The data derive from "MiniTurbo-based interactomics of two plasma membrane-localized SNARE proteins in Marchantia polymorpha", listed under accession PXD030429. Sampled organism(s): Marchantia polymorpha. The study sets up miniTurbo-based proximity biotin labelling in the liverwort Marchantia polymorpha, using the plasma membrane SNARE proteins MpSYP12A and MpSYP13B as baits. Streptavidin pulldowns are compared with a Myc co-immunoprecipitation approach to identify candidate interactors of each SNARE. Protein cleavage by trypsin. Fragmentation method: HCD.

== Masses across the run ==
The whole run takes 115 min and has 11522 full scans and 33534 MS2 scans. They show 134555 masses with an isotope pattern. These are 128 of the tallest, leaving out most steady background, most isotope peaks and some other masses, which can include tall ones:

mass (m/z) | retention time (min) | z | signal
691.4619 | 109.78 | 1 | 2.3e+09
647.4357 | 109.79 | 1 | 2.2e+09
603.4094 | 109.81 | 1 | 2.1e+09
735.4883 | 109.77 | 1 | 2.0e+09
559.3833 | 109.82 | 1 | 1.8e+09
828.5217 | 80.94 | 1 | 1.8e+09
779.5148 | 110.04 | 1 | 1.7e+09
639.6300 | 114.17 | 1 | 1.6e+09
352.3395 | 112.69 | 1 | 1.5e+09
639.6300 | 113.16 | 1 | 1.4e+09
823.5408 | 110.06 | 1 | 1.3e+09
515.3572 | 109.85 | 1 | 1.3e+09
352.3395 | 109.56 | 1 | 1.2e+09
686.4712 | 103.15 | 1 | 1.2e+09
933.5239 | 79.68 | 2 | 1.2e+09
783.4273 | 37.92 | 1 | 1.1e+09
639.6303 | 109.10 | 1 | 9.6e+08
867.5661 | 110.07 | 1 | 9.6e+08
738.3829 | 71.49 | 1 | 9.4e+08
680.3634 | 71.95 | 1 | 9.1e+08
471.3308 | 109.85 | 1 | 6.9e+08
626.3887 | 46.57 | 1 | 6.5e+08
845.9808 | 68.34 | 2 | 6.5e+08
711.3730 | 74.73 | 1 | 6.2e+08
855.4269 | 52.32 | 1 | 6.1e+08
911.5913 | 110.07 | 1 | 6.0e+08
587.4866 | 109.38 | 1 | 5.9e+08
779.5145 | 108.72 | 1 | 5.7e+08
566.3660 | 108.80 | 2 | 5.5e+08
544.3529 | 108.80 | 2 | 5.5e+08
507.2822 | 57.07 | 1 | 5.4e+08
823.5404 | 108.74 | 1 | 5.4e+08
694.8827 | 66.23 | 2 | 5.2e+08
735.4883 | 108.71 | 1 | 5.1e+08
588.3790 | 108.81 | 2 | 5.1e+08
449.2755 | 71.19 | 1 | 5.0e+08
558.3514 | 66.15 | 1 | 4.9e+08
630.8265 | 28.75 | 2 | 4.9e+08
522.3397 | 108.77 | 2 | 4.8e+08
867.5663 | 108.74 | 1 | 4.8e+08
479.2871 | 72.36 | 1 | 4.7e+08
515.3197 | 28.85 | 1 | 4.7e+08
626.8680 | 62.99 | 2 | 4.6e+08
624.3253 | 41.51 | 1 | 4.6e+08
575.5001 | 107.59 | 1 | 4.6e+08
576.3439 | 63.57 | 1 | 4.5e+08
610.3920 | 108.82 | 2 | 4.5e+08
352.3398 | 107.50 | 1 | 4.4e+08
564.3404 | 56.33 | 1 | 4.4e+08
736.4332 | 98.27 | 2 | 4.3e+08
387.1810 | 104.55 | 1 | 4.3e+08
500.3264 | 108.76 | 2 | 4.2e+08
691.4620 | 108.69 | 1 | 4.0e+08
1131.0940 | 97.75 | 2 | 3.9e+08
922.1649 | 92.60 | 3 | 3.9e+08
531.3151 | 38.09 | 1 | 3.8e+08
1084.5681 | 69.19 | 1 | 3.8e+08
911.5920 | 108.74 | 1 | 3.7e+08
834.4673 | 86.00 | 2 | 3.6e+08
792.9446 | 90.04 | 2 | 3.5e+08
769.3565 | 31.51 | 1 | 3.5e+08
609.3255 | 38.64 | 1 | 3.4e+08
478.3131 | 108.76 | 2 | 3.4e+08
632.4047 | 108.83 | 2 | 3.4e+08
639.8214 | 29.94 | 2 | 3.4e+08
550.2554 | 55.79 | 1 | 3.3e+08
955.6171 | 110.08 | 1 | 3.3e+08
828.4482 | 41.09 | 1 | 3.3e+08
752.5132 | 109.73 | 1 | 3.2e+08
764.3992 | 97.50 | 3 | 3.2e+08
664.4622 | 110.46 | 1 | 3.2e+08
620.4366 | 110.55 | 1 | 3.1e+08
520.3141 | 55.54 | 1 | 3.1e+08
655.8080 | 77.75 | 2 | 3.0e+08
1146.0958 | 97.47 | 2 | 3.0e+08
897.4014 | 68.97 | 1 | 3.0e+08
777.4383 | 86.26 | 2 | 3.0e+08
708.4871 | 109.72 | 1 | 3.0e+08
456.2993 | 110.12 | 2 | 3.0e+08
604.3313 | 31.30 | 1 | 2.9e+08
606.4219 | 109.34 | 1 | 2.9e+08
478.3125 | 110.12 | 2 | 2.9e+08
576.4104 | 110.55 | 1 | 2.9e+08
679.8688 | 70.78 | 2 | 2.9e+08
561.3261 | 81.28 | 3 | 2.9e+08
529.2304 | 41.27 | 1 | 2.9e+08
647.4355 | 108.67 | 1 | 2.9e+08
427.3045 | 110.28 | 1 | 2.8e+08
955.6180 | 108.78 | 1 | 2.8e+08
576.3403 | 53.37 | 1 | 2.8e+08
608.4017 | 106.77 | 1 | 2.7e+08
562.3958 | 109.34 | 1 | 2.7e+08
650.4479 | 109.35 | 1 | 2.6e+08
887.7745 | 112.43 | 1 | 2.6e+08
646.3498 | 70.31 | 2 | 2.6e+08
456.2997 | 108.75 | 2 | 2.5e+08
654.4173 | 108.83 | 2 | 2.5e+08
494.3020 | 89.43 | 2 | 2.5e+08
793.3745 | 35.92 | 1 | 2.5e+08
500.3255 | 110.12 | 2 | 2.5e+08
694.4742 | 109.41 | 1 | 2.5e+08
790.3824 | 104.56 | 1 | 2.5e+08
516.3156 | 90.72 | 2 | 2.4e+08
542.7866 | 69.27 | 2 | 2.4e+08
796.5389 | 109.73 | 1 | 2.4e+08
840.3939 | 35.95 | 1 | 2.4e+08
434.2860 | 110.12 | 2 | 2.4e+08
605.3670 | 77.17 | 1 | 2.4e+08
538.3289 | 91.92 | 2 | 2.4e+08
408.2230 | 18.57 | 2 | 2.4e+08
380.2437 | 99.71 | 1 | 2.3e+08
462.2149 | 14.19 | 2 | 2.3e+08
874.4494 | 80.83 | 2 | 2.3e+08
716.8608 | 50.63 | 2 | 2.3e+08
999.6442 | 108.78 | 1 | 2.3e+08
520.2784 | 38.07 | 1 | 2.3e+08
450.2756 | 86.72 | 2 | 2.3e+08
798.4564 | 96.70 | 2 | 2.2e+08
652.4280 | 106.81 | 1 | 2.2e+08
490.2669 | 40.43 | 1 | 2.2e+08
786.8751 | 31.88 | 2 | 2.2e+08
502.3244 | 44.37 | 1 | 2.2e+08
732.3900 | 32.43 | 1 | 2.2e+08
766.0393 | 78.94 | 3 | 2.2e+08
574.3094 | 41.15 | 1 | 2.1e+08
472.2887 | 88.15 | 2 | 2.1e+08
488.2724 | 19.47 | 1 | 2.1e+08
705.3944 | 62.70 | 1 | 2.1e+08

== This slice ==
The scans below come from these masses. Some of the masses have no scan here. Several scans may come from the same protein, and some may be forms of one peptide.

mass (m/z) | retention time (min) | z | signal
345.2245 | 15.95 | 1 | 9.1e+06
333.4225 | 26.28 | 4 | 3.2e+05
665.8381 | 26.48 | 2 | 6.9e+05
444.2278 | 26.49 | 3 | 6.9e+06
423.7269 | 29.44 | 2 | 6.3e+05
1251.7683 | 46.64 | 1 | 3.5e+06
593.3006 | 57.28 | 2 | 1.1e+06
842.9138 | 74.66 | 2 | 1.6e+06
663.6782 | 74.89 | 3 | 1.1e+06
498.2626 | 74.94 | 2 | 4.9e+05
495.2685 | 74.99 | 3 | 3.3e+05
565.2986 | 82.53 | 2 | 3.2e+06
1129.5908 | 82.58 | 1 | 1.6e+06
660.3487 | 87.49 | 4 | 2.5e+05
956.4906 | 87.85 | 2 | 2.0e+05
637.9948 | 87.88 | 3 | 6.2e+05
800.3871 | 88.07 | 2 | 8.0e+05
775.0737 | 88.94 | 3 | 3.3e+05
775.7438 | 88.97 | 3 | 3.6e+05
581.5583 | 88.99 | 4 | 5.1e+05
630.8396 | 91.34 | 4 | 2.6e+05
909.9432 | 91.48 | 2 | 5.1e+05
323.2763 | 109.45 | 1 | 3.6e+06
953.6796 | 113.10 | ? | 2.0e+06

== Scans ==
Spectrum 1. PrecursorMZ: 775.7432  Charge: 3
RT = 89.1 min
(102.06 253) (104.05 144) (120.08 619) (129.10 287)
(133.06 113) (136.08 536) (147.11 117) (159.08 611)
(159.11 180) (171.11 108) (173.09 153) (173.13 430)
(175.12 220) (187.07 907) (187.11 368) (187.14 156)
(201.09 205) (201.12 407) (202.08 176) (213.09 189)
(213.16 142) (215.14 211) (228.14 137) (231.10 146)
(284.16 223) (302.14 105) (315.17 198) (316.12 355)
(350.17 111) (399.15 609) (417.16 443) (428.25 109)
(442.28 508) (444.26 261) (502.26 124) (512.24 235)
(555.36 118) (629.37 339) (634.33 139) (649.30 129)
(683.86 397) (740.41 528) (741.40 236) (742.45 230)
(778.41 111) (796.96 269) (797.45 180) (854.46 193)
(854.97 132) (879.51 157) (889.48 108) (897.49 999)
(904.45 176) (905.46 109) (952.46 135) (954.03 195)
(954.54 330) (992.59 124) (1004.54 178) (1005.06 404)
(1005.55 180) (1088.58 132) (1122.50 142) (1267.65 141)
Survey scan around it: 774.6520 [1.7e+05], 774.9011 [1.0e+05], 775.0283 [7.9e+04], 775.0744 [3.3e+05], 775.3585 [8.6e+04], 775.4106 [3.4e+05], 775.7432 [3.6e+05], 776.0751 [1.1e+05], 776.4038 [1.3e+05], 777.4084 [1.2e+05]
Fragment matches:
175.12: y1
444.26: y4
629.37: y6
742.45: y7
879.51: y8
992.59: y9
1267.65: y11
634.33: y11++
683.86: y12++
740.41: y13++
796.96: y14++
897.49: y16++
954.03: y17++
1004.54: y18++
187.07: b2
316.12: b3
417.16: b4
399.15: b4-H2O
512.24: b5-H2O
159.08: a2
171.11: internal-LG
173.09: internal-TA
173.13: internal-IS-CO
187.14: internal-TI-CO
201.09: internal-AE
201.12: internal-IS
202.08: internal-SN
213.09: internal-ET-H2O
213.16: internal-IV
215.14: internal-TI
228.14: internal-NL
231.10: internal-ET
302.14: internal-AET
315.17: internal-ISN
428.25: internal-ISNL
102.06: immonium E
Ranked matches:
#1 DAETISNLIVC(cam)DLHLGKPTAR at M+2 99%
Protein: Coatomer subunit epsilon (Mp_1g28220, A0AAF6AV57)

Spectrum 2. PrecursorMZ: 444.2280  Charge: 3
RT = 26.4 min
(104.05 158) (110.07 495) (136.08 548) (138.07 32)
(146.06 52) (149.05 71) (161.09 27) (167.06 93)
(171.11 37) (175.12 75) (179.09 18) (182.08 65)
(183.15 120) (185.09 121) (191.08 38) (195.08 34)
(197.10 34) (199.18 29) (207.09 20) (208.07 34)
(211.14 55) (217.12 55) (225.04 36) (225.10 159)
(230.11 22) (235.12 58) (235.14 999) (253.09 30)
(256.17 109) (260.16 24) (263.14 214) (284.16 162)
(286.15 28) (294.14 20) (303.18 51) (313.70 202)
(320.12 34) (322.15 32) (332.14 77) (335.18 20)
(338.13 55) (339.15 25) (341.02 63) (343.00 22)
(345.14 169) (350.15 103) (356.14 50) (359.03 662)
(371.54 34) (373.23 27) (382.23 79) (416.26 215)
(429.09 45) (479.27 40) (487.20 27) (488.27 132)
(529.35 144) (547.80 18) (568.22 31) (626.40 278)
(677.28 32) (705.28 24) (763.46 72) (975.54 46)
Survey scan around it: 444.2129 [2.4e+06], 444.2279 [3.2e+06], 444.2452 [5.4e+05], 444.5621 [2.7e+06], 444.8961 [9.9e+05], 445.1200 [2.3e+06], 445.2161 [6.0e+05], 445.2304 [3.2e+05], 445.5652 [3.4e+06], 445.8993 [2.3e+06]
Fragment matches:
175.12: y1
303.18: y2
416.26: y3
529.35: y4
626.40: y5
313.70: y5++
763.46: y6
382.23: y6++
975.54: y8
488.27: y8++
371.54: y9+++
356.14: b3
568.22: b5
705.28: b6
286.15: y2-NH3
479.27: y8-H2O++
547.80: y9-H2O++
338.13: b3-H2O
191.08: a2
677.28: a6
322.15: internal-SHP
350.15: internal-HPD
487.20: internal-HPDH
104.05: immonium M
110.07: immonium H
Ranked matches:
#1 MSHPDHPLIQR 99%
Protein: Coatomer subunit epsilon (Mp_1g28220, A0AAF6AV57)

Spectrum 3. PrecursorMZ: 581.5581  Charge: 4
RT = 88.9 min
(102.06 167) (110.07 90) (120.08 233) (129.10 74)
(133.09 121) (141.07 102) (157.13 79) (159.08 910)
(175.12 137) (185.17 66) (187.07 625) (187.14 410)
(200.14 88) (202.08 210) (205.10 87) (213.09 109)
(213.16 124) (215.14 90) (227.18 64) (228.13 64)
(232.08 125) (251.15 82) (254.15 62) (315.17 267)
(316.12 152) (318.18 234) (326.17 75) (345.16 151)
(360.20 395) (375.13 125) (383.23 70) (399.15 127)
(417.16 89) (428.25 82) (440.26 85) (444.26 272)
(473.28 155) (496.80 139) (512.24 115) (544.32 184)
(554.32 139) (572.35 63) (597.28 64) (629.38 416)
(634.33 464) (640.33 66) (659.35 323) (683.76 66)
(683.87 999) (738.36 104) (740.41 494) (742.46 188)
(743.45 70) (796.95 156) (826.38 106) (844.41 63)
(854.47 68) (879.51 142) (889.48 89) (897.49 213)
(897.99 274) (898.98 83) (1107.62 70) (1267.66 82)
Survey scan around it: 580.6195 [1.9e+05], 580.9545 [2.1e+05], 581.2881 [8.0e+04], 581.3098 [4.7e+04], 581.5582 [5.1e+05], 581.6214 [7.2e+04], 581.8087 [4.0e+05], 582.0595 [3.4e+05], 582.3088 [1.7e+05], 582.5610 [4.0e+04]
Fragment matches:
175.12: y1
444.26: y4
572.35: y5
629.38: y6
742.46: y7
879.51: y8
440.26: y8++
496.80: y9++
1107.62: y10
554.32: y10++
1267.66: y11
634.33: y11++
683.87: y12++
740.41: y13++
796.95: y14++
897.49: y16++
187.07: b2
316.12: b3
417.16: b4
844.41: b8
399.15: b4-H2O
512.24: b5-H2O
826.38: b8-H2O
159.08: a2
185.17: internal-IV-CO
187.14: internal-TI-CO
200.14: internal-NL-CO
202.08: internal-SN
213.16: internal-IV
215.14: internal-TI
227.18: internal-LI
228.13: internal-NL
251.15: internal-LH
315.17: internal-ISN
375.13: internal-VC(cam)D
428.25: internal-ISNL
102.06: immonium E
110.07: immonium H
897.99: y16++ 13C
Ranked matches:
#1 DAETISNLIVC(cam)DLHLGKPTAR 99%
Protein: Coatomer subunit epsilon (Mp_1g28220, A0AAF6AV57)
Apparently also in the isolation window: AC(cam)IVFFDEVDAIGGAR [z=3] - b2 232.08, b3 345.16, y4 360.20, y5 473.28, y6 544.32, y7 659.35, b6 738.36

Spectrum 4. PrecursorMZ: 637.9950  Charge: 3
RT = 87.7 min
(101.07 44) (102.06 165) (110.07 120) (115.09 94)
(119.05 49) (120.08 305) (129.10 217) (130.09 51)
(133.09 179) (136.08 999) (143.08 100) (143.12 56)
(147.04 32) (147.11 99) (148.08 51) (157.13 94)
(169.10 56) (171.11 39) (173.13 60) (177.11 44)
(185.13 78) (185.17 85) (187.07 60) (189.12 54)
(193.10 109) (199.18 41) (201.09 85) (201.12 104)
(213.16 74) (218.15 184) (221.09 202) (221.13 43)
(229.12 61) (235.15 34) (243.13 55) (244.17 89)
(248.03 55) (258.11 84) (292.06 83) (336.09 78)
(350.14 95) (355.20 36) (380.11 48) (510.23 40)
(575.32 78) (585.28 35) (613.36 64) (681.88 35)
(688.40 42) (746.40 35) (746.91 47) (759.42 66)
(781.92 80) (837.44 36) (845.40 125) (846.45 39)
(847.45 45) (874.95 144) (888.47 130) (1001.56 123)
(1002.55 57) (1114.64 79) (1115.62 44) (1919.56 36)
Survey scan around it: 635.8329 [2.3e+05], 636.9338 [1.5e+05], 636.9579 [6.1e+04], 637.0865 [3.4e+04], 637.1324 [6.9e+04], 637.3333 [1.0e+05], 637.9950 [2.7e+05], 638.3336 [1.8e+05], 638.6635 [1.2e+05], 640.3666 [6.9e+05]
Fragment matches:
147.11: y1
218.15: y2
575.32: y5
688.40: y6
759.42: y7
888.47: y8
1001.56: y9
1114.64: y10
681.88: y12++
746.40: y13++
781.92: y14++
846.45: y15++
874.95: y16++
221.09: b2
350.14: b3
129.10: y1-H2O
130.09: y1-NH3
201.12: y2-NH3
837.44: y15-H2O++
193.10: a2
157.13: internal-AL-CO
185.13: internal-AL
187.07: internal-GE
201.09: internal-EA
243.13: internal-LE
258.11: internal-GEA
102.06: immonium E
120.08: immonium F
136.08: immonium Y
746.91: y13++ 13C
Ranked matches:
#1 YGEAETFLLEALNKDAK 99%
Protein: Coatomer subunit epsilon (Mp_1g28220, A0AAF6AV57)

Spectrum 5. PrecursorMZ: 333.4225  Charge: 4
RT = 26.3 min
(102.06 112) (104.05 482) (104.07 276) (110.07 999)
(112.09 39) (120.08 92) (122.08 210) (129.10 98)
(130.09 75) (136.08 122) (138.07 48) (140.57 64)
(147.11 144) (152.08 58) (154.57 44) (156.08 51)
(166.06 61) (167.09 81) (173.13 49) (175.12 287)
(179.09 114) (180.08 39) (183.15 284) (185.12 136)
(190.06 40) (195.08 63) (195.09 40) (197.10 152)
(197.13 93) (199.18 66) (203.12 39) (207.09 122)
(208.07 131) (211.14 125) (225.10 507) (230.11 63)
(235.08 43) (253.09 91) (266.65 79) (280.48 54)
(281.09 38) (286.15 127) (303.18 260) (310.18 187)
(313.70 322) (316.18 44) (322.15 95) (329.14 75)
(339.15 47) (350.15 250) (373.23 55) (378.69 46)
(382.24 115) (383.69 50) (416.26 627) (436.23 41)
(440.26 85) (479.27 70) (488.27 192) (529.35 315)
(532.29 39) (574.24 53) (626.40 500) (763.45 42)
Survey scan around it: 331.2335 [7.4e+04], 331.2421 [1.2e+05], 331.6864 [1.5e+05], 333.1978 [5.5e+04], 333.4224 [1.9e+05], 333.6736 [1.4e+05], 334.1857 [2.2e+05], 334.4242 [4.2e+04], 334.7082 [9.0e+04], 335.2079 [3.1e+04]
Same neutral mass as scan 2, in a different charge state and at about the same time. The peaks in common include that scan's y2, y3, y4, y5, y5++, y6, y6++ and y8++.
Fragment matches:
175.12: y1
303.18: y2
416.26: y3
529.35: y4
626.40: y5
313.70: y5++
763.45: y6
382.24: y6++
488.27: y8++
286.15: y2-NH3
479.27: y8-H2O++
183.15: internal-PL-CO
197.10: internal-SH-CO
207.09: internal-SH-H2O
211.14: internal-PL
225.10: internal-SH
253.09: internal-DH
322.15: internal-SHP
350.15: internal-HPD
104.05: immonium M
110.07: immonium H
112.09: immonium R-NH3
Ranked matches:
#1 MSHPDHPLIQR 99%
Protein: Coatomer subunit epsilon (Mp_1g28220, A0AAF6AV57)

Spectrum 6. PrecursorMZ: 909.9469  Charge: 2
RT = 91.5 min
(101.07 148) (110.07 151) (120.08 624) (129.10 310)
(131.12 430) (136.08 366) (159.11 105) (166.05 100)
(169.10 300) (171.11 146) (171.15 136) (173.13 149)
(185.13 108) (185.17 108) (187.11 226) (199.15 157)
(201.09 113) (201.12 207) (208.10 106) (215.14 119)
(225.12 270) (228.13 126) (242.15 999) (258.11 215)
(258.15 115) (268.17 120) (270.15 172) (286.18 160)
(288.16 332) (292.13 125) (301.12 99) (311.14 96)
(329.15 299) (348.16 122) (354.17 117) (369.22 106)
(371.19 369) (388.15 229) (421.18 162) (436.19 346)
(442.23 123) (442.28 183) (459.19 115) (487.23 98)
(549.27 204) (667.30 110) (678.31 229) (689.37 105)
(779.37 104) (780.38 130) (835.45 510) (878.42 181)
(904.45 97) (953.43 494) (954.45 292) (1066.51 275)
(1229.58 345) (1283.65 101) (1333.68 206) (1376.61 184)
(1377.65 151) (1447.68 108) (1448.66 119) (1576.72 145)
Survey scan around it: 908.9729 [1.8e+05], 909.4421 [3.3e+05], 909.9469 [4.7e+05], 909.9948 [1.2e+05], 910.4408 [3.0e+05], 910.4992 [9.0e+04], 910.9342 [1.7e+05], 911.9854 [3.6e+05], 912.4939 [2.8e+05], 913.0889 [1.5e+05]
Fragment matches:
436.19: y3
549.27: y4
678.31: y5
953.43: y7
1066.51: y8
1229.58: y9
1447.68: y11
1576.72: y12
242.15: b2
371.19: b3
442.23: b4
129.10: y1-H2O
258.15: y2-H2O
225.12: b2-NH3
354.17: b3-NH3
348.16: internal-EAF
101.07: immonium Q
120.08: immonium F
136.08: immonium Y
Ranked matches:
#1 IQEAFYIFQELC(cam)EK at M+1 99%
Protein: Coatomer subunit epsilon (Mp_1g28220, A0AAF6AV57)

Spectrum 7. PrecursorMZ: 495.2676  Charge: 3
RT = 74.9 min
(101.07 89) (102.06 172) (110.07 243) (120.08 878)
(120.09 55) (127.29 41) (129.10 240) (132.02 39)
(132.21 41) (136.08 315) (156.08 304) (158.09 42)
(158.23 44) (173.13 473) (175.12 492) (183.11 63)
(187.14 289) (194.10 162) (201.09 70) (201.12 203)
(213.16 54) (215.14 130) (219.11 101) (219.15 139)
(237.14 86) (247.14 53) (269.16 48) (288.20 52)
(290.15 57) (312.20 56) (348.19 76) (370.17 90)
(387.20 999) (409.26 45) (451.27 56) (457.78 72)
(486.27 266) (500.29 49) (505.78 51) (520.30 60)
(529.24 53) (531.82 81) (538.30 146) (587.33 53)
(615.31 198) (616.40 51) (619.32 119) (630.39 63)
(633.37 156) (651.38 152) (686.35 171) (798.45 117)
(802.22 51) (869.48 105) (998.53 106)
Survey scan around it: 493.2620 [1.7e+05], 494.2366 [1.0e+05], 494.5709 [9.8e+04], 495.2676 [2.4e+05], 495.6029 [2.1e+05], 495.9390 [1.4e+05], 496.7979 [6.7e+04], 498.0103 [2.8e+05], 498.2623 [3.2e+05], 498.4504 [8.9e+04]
Fragment matches:
175.12: y1
290.15: y2
387.20: y3
194.10: y3++
486.27: y4
615.31: y5
686.35: y6
215.14: b2
451.27: b4
538.30: b5
651.38: b6
798.45: b7
869.48: b8
998.53: b9
158.09: y1-NH3
370.17: y3-NH3
520.30: b5-H2O
633.37: b6-H2O
187.14: a2
173.13: internal-SI-CO
183.11: internal-SI-H2O
201.09: internal-AE
201.12: internal-SI
213.16: internal-LV
219.11: internal-FA
237.14: internal-VH
348.19: internal-SIF
102.06: immonium E
110.07: immonium H
120.08: immonium F
Ranked matches:
#1 TLVHSIFAEVPDR 99%
Protein: Large ribosomal subunit protein bL17c (AXG93_424s1000, A0A176WBI7)

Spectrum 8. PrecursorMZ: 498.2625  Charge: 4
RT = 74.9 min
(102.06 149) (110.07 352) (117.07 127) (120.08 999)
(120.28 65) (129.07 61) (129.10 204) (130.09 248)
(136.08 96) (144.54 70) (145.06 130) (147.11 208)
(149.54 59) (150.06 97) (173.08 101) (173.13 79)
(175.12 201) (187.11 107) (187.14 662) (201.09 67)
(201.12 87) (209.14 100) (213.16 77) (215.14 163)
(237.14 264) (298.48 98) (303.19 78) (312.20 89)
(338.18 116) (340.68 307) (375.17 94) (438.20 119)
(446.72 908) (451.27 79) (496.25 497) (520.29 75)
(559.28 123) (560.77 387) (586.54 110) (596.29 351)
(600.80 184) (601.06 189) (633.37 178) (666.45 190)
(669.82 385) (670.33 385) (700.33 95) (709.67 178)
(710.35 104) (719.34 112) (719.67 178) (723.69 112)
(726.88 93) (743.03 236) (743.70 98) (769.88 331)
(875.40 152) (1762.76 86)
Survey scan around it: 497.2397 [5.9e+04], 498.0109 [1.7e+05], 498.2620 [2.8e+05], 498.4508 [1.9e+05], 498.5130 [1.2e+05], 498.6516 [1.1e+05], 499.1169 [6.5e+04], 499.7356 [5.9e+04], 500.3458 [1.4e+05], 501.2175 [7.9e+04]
Fragment matches:
175.12: y1
340.68: y5++
446.72: y7++
496.25: y8++
560.77: y9++
596.29: y10++
669.82: y11++
769.88: y13++
559.28: y14+++
215.14: b2
451.27: b4
875.40: y7-NH3
438.20: y7-NH3++
520.29: b5-H2O
633.37: b6-H2O
187.14: a2
173.13: internal-SI-CO
201.09: internal-AE
201.12: internal-SI
209.14: internal-VH-CO
237.14: internal-VH
338.18: internal-HSI
102.06: immonium E
110.07: immonium H
120.08: immonium F
136.08: immonium Y
670.33: y11++ 13C
Ranked matches:
#1 TLVHSIFAEVPDRYGER at M+1 99%
Protein: Large ribosomal subunit protein bL17c (AXG93_424s1000, A0A176WBI7)

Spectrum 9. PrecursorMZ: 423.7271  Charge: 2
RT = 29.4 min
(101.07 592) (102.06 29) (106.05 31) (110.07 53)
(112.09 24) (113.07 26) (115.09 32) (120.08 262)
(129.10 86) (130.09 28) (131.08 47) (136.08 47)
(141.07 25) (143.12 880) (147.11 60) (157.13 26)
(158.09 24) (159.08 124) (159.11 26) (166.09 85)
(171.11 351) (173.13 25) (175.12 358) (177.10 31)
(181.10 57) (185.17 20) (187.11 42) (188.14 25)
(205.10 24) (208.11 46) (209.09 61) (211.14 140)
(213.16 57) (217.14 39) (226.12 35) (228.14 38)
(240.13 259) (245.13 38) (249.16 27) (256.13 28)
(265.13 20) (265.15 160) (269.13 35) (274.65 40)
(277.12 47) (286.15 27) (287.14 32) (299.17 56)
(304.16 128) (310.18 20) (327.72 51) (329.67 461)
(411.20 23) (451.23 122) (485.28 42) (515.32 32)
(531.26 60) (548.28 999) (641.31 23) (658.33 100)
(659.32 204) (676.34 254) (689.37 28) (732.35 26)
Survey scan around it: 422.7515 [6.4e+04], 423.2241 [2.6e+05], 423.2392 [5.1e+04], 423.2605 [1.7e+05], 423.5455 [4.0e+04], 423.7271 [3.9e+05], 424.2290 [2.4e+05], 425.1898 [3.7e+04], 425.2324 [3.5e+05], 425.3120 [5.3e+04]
Fragment matches:
175.12: y1
304.16: y2
451.23: y3
548.28: y4
274.65: y4++
676.34: y5
171.11: b2
299.17: b3
158.09: y1-NH3
286.15: y2-H2O
287.14: y2-NH3
531.26: y4-NH3
658.33: y5-H2O
659.32: y5-NH3
329.67: y5-H2O++
143.12: a2
217.14: internal-PF-CO
226.12: internal-QP
228.14: internal-VQ
245.13: internal-PF
277.12: internal-FE
101.07: immonium Q
102.06: immonium E
112.09: immonium R-NH3
120.08: immonium F
Ranked matches:
#1 AVQPFER 99%
Protein: Coatomer subunit epsilon (Mp_1g28220, A0AAF6AV57)

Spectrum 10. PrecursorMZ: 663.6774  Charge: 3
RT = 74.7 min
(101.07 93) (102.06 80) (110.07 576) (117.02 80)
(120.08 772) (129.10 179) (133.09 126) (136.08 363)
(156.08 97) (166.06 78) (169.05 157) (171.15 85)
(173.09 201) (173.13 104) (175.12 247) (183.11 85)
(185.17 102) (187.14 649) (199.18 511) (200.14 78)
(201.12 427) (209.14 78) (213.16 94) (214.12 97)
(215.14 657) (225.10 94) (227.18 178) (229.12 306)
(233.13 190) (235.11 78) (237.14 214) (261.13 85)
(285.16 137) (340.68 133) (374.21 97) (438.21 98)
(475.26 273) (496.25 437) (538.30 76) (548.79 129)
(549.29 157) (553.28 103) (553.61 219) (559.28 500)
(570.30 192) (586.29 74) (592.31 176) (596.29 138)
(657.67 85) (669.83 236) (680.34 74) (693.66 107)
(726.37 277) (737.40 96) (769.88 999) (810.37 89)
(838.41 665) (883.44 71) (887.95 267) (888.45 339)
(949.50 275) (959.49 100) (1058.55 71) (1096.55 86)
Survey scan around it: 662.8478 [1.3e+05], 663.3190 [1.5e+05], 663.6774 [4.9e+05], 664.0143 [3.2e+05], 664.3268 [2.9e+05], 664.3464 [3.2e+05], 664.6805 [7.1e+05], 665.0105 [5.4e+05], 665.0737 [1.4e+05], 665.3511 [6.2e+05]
Compared with scan 7, the neutral mass is about 505.23 Da heavier. Shared peaks include scan 7's b2, b5 and y1.
Fragment matches:
175.12: y1
680.34: y5
340.68: y5++
496.25: y8++
596.29: y10++
669.83: y11++
726.37: y12++
769.88: y13++
838.41: y14++
559.28: y14+++
887.95: y15++
592.31: y15+++
215.14: b2
538.30: b5
438.21: y7-NH3++
187.14: a2
657.67: parent-H2O+++
173.13: internal-SI-CO
183.11: internal-SI-H2O
185.17: internal-LV-CO
201.12: internal-SI
209.14: internal-VH-CO
213.16: internal-LV
225.10: internal-HS
229.12: internal-EV
237.14: internal-VH
102.06: immonium E
110.07: immonium H
120.08: immonium F
136.08: immonium Y
888.45: y15++ 13C
Ranked matches:
#1 TLVHSIFAEVPDRYGER 99%
Protein: Large ribosomal subunit protein bL17c (AXG93_424s1000, A0A176WBI7)

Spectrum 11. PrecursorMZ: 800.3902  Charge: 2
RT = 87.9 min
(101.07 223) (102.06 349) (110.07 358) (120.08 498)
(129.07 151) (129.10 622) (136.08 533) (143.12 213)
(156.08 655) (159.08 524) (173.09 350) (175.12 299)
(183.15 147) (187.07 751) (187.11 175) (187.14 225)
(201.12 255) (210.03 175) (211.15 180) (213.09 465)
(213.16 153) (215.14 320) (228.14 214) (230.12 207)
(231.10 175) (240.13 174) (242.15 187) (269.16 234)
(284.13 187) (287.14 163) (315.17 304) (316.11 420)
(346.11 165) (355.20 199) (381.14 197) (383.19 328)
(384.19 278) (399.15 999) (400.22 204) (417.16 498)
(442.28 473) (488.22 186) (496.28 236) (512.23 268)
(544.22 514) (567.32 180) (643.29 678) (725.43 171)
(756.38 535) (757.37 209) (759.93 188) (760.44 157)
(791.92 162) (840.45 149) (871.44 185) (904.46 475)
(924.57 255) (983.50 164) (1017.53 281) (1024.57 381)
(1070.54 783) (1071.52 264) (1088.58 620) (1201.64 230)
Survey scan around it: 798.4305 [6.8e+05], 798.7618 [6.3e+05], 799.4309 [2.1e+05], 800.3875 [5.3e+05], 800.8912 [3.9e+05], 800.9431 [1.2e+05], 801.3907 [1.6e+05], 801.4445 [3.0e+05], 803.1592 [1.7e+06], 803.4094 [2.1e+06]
Compared with scan 3, the neutral mass is about 723.44 Da lighter. Shared peaks include that scan's b2, b3 and b4. Shifted by that mass: that scan's y10 to 384.19 (y3 here), y11 to 544.22 (y4 here).
Fragment matches:
156.08: y1
269.16: y2
384.19: y3
544.22: y4
643.29: y5
756.38: y6
983.50: y8
1070.54: y9
187.07: b2
316.11: b3
417.16: b4
399.15: b4-H2O
512.23: b5-H2O
159.08: a2
315.17: internal-ISN
488.22: internal-IVC(cam)D
102.06: immonium E
110.07: immonium H
Ranked matches:
#1 DAETISNLIVC(cam)DLH 99%
Protein: Coatomer subunit epsilon (Mp_1g28220, A0AAF6AV57)

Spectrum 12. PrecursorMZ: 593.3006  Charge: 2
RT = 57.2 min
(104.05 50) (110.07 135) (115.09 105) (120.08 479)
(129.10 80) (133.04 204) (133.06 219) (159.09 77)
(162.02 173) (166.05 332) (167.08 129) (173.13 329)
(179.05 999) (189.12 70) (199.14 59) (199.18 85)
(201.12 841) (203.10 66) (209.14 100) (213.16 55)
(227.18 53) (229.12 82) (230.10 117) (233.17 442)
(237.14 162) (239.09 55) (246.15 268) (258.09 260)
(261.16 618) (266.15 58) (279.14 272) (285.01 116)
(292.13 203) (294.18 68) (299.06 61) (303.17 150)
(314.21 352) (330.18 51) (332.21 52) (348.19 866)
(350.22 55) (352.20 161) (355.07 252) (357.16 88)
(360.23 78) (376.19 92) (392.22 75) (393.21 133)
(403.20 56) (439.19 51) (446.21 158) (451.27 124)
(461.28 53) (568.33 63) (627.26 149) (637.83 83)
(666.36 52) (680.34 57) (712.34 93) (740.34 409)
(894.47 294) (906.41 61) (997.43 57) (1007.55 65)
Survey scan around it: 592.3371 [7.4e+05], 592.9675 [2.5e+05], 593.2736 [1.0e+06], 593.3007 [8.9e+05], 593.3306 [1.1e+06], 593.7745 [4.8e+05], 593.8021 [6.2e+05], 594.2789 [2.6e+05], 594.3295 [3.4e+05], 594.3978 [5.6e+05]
Fragment matches:
179.05: y1
292.13: y2
352.20: b3
451.27: b4
666.36: b7
894.47: b9
1007.55: b10
110.07: immonium H
133.04: immonium C(cam)
Ranked matches:
#1 ITHVGGTLDLC(cam) 99%
Protein: Coatomer subunit epsilon (Mp_1g28220, A0AAF6AV57)

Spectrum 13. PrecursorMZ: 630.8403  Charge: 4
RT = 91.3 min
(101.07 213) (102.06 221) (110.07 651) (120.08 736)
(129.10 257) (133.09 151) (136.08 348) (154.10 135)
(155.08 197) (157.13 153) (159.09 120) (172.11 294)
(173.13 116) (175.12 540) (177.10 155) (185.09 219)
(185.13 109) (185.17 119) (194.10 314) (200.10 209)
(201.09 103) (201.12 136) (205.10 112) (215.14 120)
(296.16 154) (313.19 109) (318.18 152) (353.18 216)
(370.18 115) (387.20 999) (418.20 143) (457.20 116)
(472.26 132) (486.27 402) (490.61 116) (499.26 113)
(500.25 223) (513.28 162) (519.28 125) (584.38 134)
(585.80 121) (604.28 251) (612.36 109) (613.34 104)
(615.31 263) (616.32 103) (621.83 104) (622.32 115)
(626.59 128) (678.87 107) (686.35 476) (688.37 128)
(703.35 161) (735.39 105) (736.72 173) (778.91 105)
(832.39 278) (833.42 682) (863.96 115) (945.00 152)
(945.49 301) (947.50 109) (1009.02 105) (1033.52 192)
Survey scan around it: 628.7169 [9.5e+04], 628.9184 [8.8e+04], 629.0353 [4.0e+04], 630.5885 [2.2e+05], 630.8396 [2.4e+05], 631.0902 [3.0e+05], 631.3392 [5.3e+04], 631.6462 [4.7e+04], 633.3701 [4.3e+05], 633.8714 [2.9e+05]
Fragment matches:
175.12: y1
387.20: y3
194.10: y3++
486.27: y4
615.31: y5
686.35: y6
833.42: y7
1033.52: y9
585.80: y10++
863.96: y15++
945.49: y16++
200.10: b2
313.19: b3
370.18: y3-NH3
296.16: b3-NH3
353.18: b4-NH3
499.26: b5-H2O
500.25: b5-NH3
612.36: b6-H2O
613.34: b6-NH3
735.39: b13-NH3++
778.91: b14-NH3++
1009.02: b18-NH3++
101.07: a1
172.11: a2
157.13: internal-AL-CO
173.13: internal-SI-CO
177.10: internal-GF-CO
185.13: internal-AL
201.09: internal-AE
201.12: internal-SI
205.10: internal-GF
215.14: internal-TL
318.18: internal-LGF
102.06: immonium E
110.07: immonium H
120.08: immonium F
136.08: immonium Y
Ranked matches:
#1 QALGFLYDKTLVHSIFAEVPDR at M+1 99%
Protein: Large ribosomal subunit protein bL17c (AXG93_424s1000, A0A176WBI7)

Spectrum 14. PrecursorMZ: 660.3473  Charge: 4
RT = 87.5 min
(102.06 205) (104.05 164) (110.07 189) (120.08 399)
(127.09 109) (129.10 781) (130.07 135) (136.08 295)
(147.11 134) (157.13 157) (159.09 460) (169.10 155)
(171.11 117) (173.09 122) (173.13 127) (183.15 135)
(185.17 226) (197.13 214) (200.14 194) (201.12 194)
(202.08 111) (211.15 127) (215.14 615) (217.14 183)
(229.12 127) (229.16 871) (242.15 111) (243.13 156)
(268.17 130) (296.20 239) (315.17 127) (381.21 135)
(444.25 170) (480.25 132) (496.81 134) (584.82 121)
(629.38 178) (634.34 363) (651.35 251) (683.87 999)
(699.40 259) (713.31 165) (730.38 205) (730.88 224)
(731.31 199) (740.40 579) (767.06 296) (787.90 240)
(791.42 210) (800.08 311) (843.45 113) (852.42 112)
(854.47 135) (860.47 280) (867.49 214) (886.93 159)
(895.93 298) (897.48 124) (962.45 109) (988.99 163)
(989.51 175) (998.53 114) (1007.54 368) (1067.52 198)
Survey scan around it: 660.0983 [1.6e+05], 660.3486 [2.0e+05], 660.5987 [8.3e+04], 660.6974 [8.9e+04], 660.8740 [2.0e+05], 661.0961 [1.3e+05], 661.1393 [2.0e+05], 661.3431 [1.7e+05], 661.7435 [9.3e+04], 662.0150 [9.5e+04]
Fragment matches:
444.25: y4
629.38: y6
496.81: y9++
634.34: y11++
683.87: y12++
740.40: y13++
897.48: y16++
315.17: b3
731.31: b7
713.31: b7-H2O
102.06: immonium E
110.07: immonium H
Ranked matches:
#1 DAKDAETISNLIVC(cam)DLHLGKPTAR at M+1 85%
#2 none of these 15%
Protein: Coatomer subunit epsilon (Mp_1g28220, A0AAF6AV57)

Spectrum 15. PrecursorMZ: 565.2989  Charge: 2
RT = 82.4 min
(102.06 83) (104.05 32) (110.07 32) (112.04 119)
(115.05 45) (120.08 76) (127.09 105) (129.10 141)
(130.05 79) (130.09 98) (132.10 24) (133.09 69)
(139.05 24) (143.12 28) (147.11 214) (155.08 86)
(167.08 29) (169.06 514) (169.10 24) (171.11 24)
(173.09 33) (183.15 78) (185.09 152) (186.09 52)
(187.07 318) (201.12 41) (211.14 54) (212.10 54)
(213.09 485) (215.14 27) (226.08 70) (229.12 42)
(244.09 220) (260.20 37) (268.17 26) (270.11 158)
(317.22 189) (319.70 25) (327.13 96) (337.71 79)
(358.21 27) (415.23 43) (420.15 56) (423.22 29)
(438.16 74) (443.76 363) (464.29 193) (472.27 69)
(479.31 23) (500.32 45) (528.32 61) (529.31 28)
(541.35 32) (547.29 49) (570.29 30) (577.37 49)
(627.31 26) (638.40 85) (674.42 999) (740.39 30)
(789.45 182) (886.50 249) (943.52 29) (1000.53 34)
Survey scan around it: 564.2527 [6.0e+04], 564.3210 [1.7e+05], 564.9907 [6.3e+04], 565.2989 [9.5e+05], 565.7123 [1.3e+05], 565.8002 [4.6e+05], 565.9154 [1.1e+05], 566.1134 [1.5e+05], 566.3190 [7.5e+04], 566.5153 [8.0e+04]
Fragment matches:
147.11: y1
260.20: y2
317.22: y3
464.29: y4
577.37: y5
674.42: y6
337.71: y6++
789.45: y7
886.50: y8
443.76: y8++
943.52: y9
472.27: y9++
130.05: b1
187.07: b2
244.09: b3
129.10: y1-H2O
130.09: y1-NH3
169.06: b2-H2O
226.08: b3-H2O
438.16: b5-H2O
102.06: a1
115.05: internal-GG
127.09: internal-GP-CO
143.12: internal-GL-CO
155.08: internal-GP
171.11: internal-GL
183.15: internal-PL-CO
185.09: internal-PD-CO
211.14: internal-PL
212.10: internal-GGP
213.09: internal-PD
270.11: internal-GPD
327.13: internal-GGPD
358.21: internal-PLF
415.23: internal-PLFG
423.22: internal-PDPL
528.32: internal-PLFGL
570.29: internal-PDPLF
627.31: internal-PDPLFG
120.08: immonium F
Ranked matches:
#1 (ac)-SGGPDPLFGLK 99%
Protein: Coatomer subunit epsilon (Mp_1g28220, A0AAF6AV57)

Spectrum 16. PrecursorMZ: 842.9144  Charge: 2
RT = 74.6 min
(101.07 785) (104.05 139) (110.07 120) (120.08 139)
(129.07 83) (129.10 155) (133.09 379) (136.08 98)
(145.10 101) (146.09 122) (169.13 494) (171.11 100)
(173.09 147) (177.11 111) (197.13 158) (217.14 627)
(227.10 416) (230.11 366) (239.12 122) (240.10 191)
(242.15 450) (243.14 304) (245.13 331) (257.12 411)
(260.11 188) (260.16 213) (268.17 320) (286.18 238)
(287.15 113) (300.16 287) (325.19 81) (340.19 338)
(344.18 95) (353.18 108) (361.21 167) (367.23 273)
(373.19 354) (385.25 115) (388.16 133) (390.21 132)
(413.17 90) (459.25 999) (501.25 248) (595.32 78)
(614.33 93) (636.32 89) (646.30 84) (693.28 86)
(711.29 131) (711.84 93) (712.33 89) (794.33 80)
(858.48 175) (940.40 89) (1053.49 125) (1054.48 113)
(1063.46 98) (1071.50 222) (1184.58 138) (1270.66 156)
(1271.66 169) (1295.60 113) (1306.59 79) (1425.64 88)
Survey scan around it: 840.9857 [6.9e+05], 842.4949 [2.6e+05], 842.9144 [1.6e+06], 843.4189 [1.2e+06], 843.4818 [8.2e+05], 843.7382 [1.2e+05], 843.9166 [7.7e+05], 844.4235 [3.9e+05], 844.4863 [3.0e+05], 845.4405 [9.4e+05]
Fragment matches:
260.16: y2
361.21: y3
1071.50: y9
1184.58: y10
245.13: b2
373.19: b3
501.25: b4
614.33: b5
242.15: y2-H2O
243.14: y2-NH3
344.18: y3-NH3
1053.49: y9-H2O
1054.48: y9-NH3
711.84: y12-H2O++
712.33: b6-NH3
217.14: a2
388.16: internal-MQQ
101.07: immonium Q
104.05: immonium M
110.07: immonium H
Ranked matches:
#1 LMQQIDEDHTLTQL 90%
Protein: Coatomer subunit epsilon (Mp_1g28220, A0AAF6AV57)

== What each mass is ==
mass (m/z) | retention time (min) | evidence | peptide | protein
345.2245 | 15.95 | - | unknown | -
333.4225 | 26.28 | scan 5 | MSHPDHPLIQR | Coatomer subunit epsilon (A0AAF6AV57)
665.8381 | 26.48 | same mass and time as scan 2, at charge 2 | MSHPDHPLIQR | Coatomer subunit epsilon (A0AAF6AV57)
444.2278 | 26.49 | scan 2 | MSHPDHPLIQR | Coatomer subunit epsilon (A0AAF6AV57)
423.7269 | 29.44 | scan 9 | AVQPFER | Coatomer subunit epsilon (A0AAF6AV57)
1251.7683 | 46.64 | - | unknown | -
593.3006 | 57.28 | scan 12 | ITHVGGTLDLC(cam) | Coatomer subunit epsilon (A0AAF6AV57)
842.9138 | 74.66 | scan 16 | LMQQIDEDHTLTQL | Coatomer subunit epsilon (A0AAF6AV57)
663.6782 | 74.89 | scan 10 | TLVHSIFAEVPDRYGER | Large ribosomal subunit protein bL17c (A0A176WBI7)
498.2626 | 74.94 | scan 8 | TLVHSIFAEVPDRYGER at M+1 | Large ribosomal subunit protein bL17c (A0A176WBI7)
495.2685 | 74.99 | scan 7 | TLVHSIFAEVPDR | Large ribosomal subunit protein bL17c (A0A176WBI7)
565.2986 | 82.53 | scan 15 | (ac)-SGGPDPLFGLK | Coatomer subunit epsilon (A0AAF6AV57)
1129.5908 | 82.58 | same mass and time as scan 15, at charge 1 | (ac)-SGGPDPLFGLK | Coatomer subunit epsilon (A0AAF6AV57)
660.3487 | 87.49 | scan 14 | DAKDAETISNLIVC(cam)DLHLGKPTAR at M+1 | Coatomer subunit epsilon (A0AAF6AV57)
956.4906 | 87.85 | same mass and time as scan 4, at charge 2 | YGEAETFLLEALNKDAK | Coatomer subunit epsilon (A0AAF6AV57)
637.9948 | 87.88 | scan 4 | YGEAETFLLEALNKDAK | Coatomer subunit epsilon (A0AAF6AV57)
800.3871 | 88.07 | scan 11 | DAETISNLIVC(cam)DLH | Coatomer subunit epsilon (A0AAF6AV57)
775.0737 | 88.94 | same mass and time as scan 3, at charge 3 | DAETISNLIVC(cam)DLHLGKPTAR | Coatomer subunit epsilon (A0AAF6AV57)
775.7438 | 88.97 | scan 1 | DAETISNLIVC(cam)DLHLGKPTAR at M+2 | Coatomer subunit epsilon (A0AAF6AV57)
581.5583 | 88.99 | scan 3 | DAETISNLIVC(cam)DLHLGKPTAR | Coatomer subunit epsilon (A0AAF6AV57)
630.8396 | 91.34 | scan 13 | QALGFLYDKTLVHSIFAEVPDR at M+1 | Large ribosomal subunit protein bL17c (A0A176WBI7)
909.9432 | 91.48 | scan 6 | IQEAFYIFQELC(cam)EK at M+1 | Coatomer subunit epsilon (A0AAF6AV57)
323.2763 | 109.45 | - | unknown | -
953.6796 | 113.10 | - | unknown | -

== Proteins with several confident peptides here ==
- Scans 1, 2, 3, 4, 5, 6, 9, 11, 12, 14, 15 and 16: 10 peptides of Coatomer subunit epsilon (Mp_1g28220, A0AAF6AV57). These scans cover residues 2-12, 127-137, 159-172, 186-199, 220-257, 264-274 and 285-291 of its 292 residues.
- Scans 7, 8, 10 and 13: 3 peptides of Large ribosomal subunit protein bL17c (AXG93_424s1000, A0A176WBI7). These scans cover residues 218-243 of its 269 residues.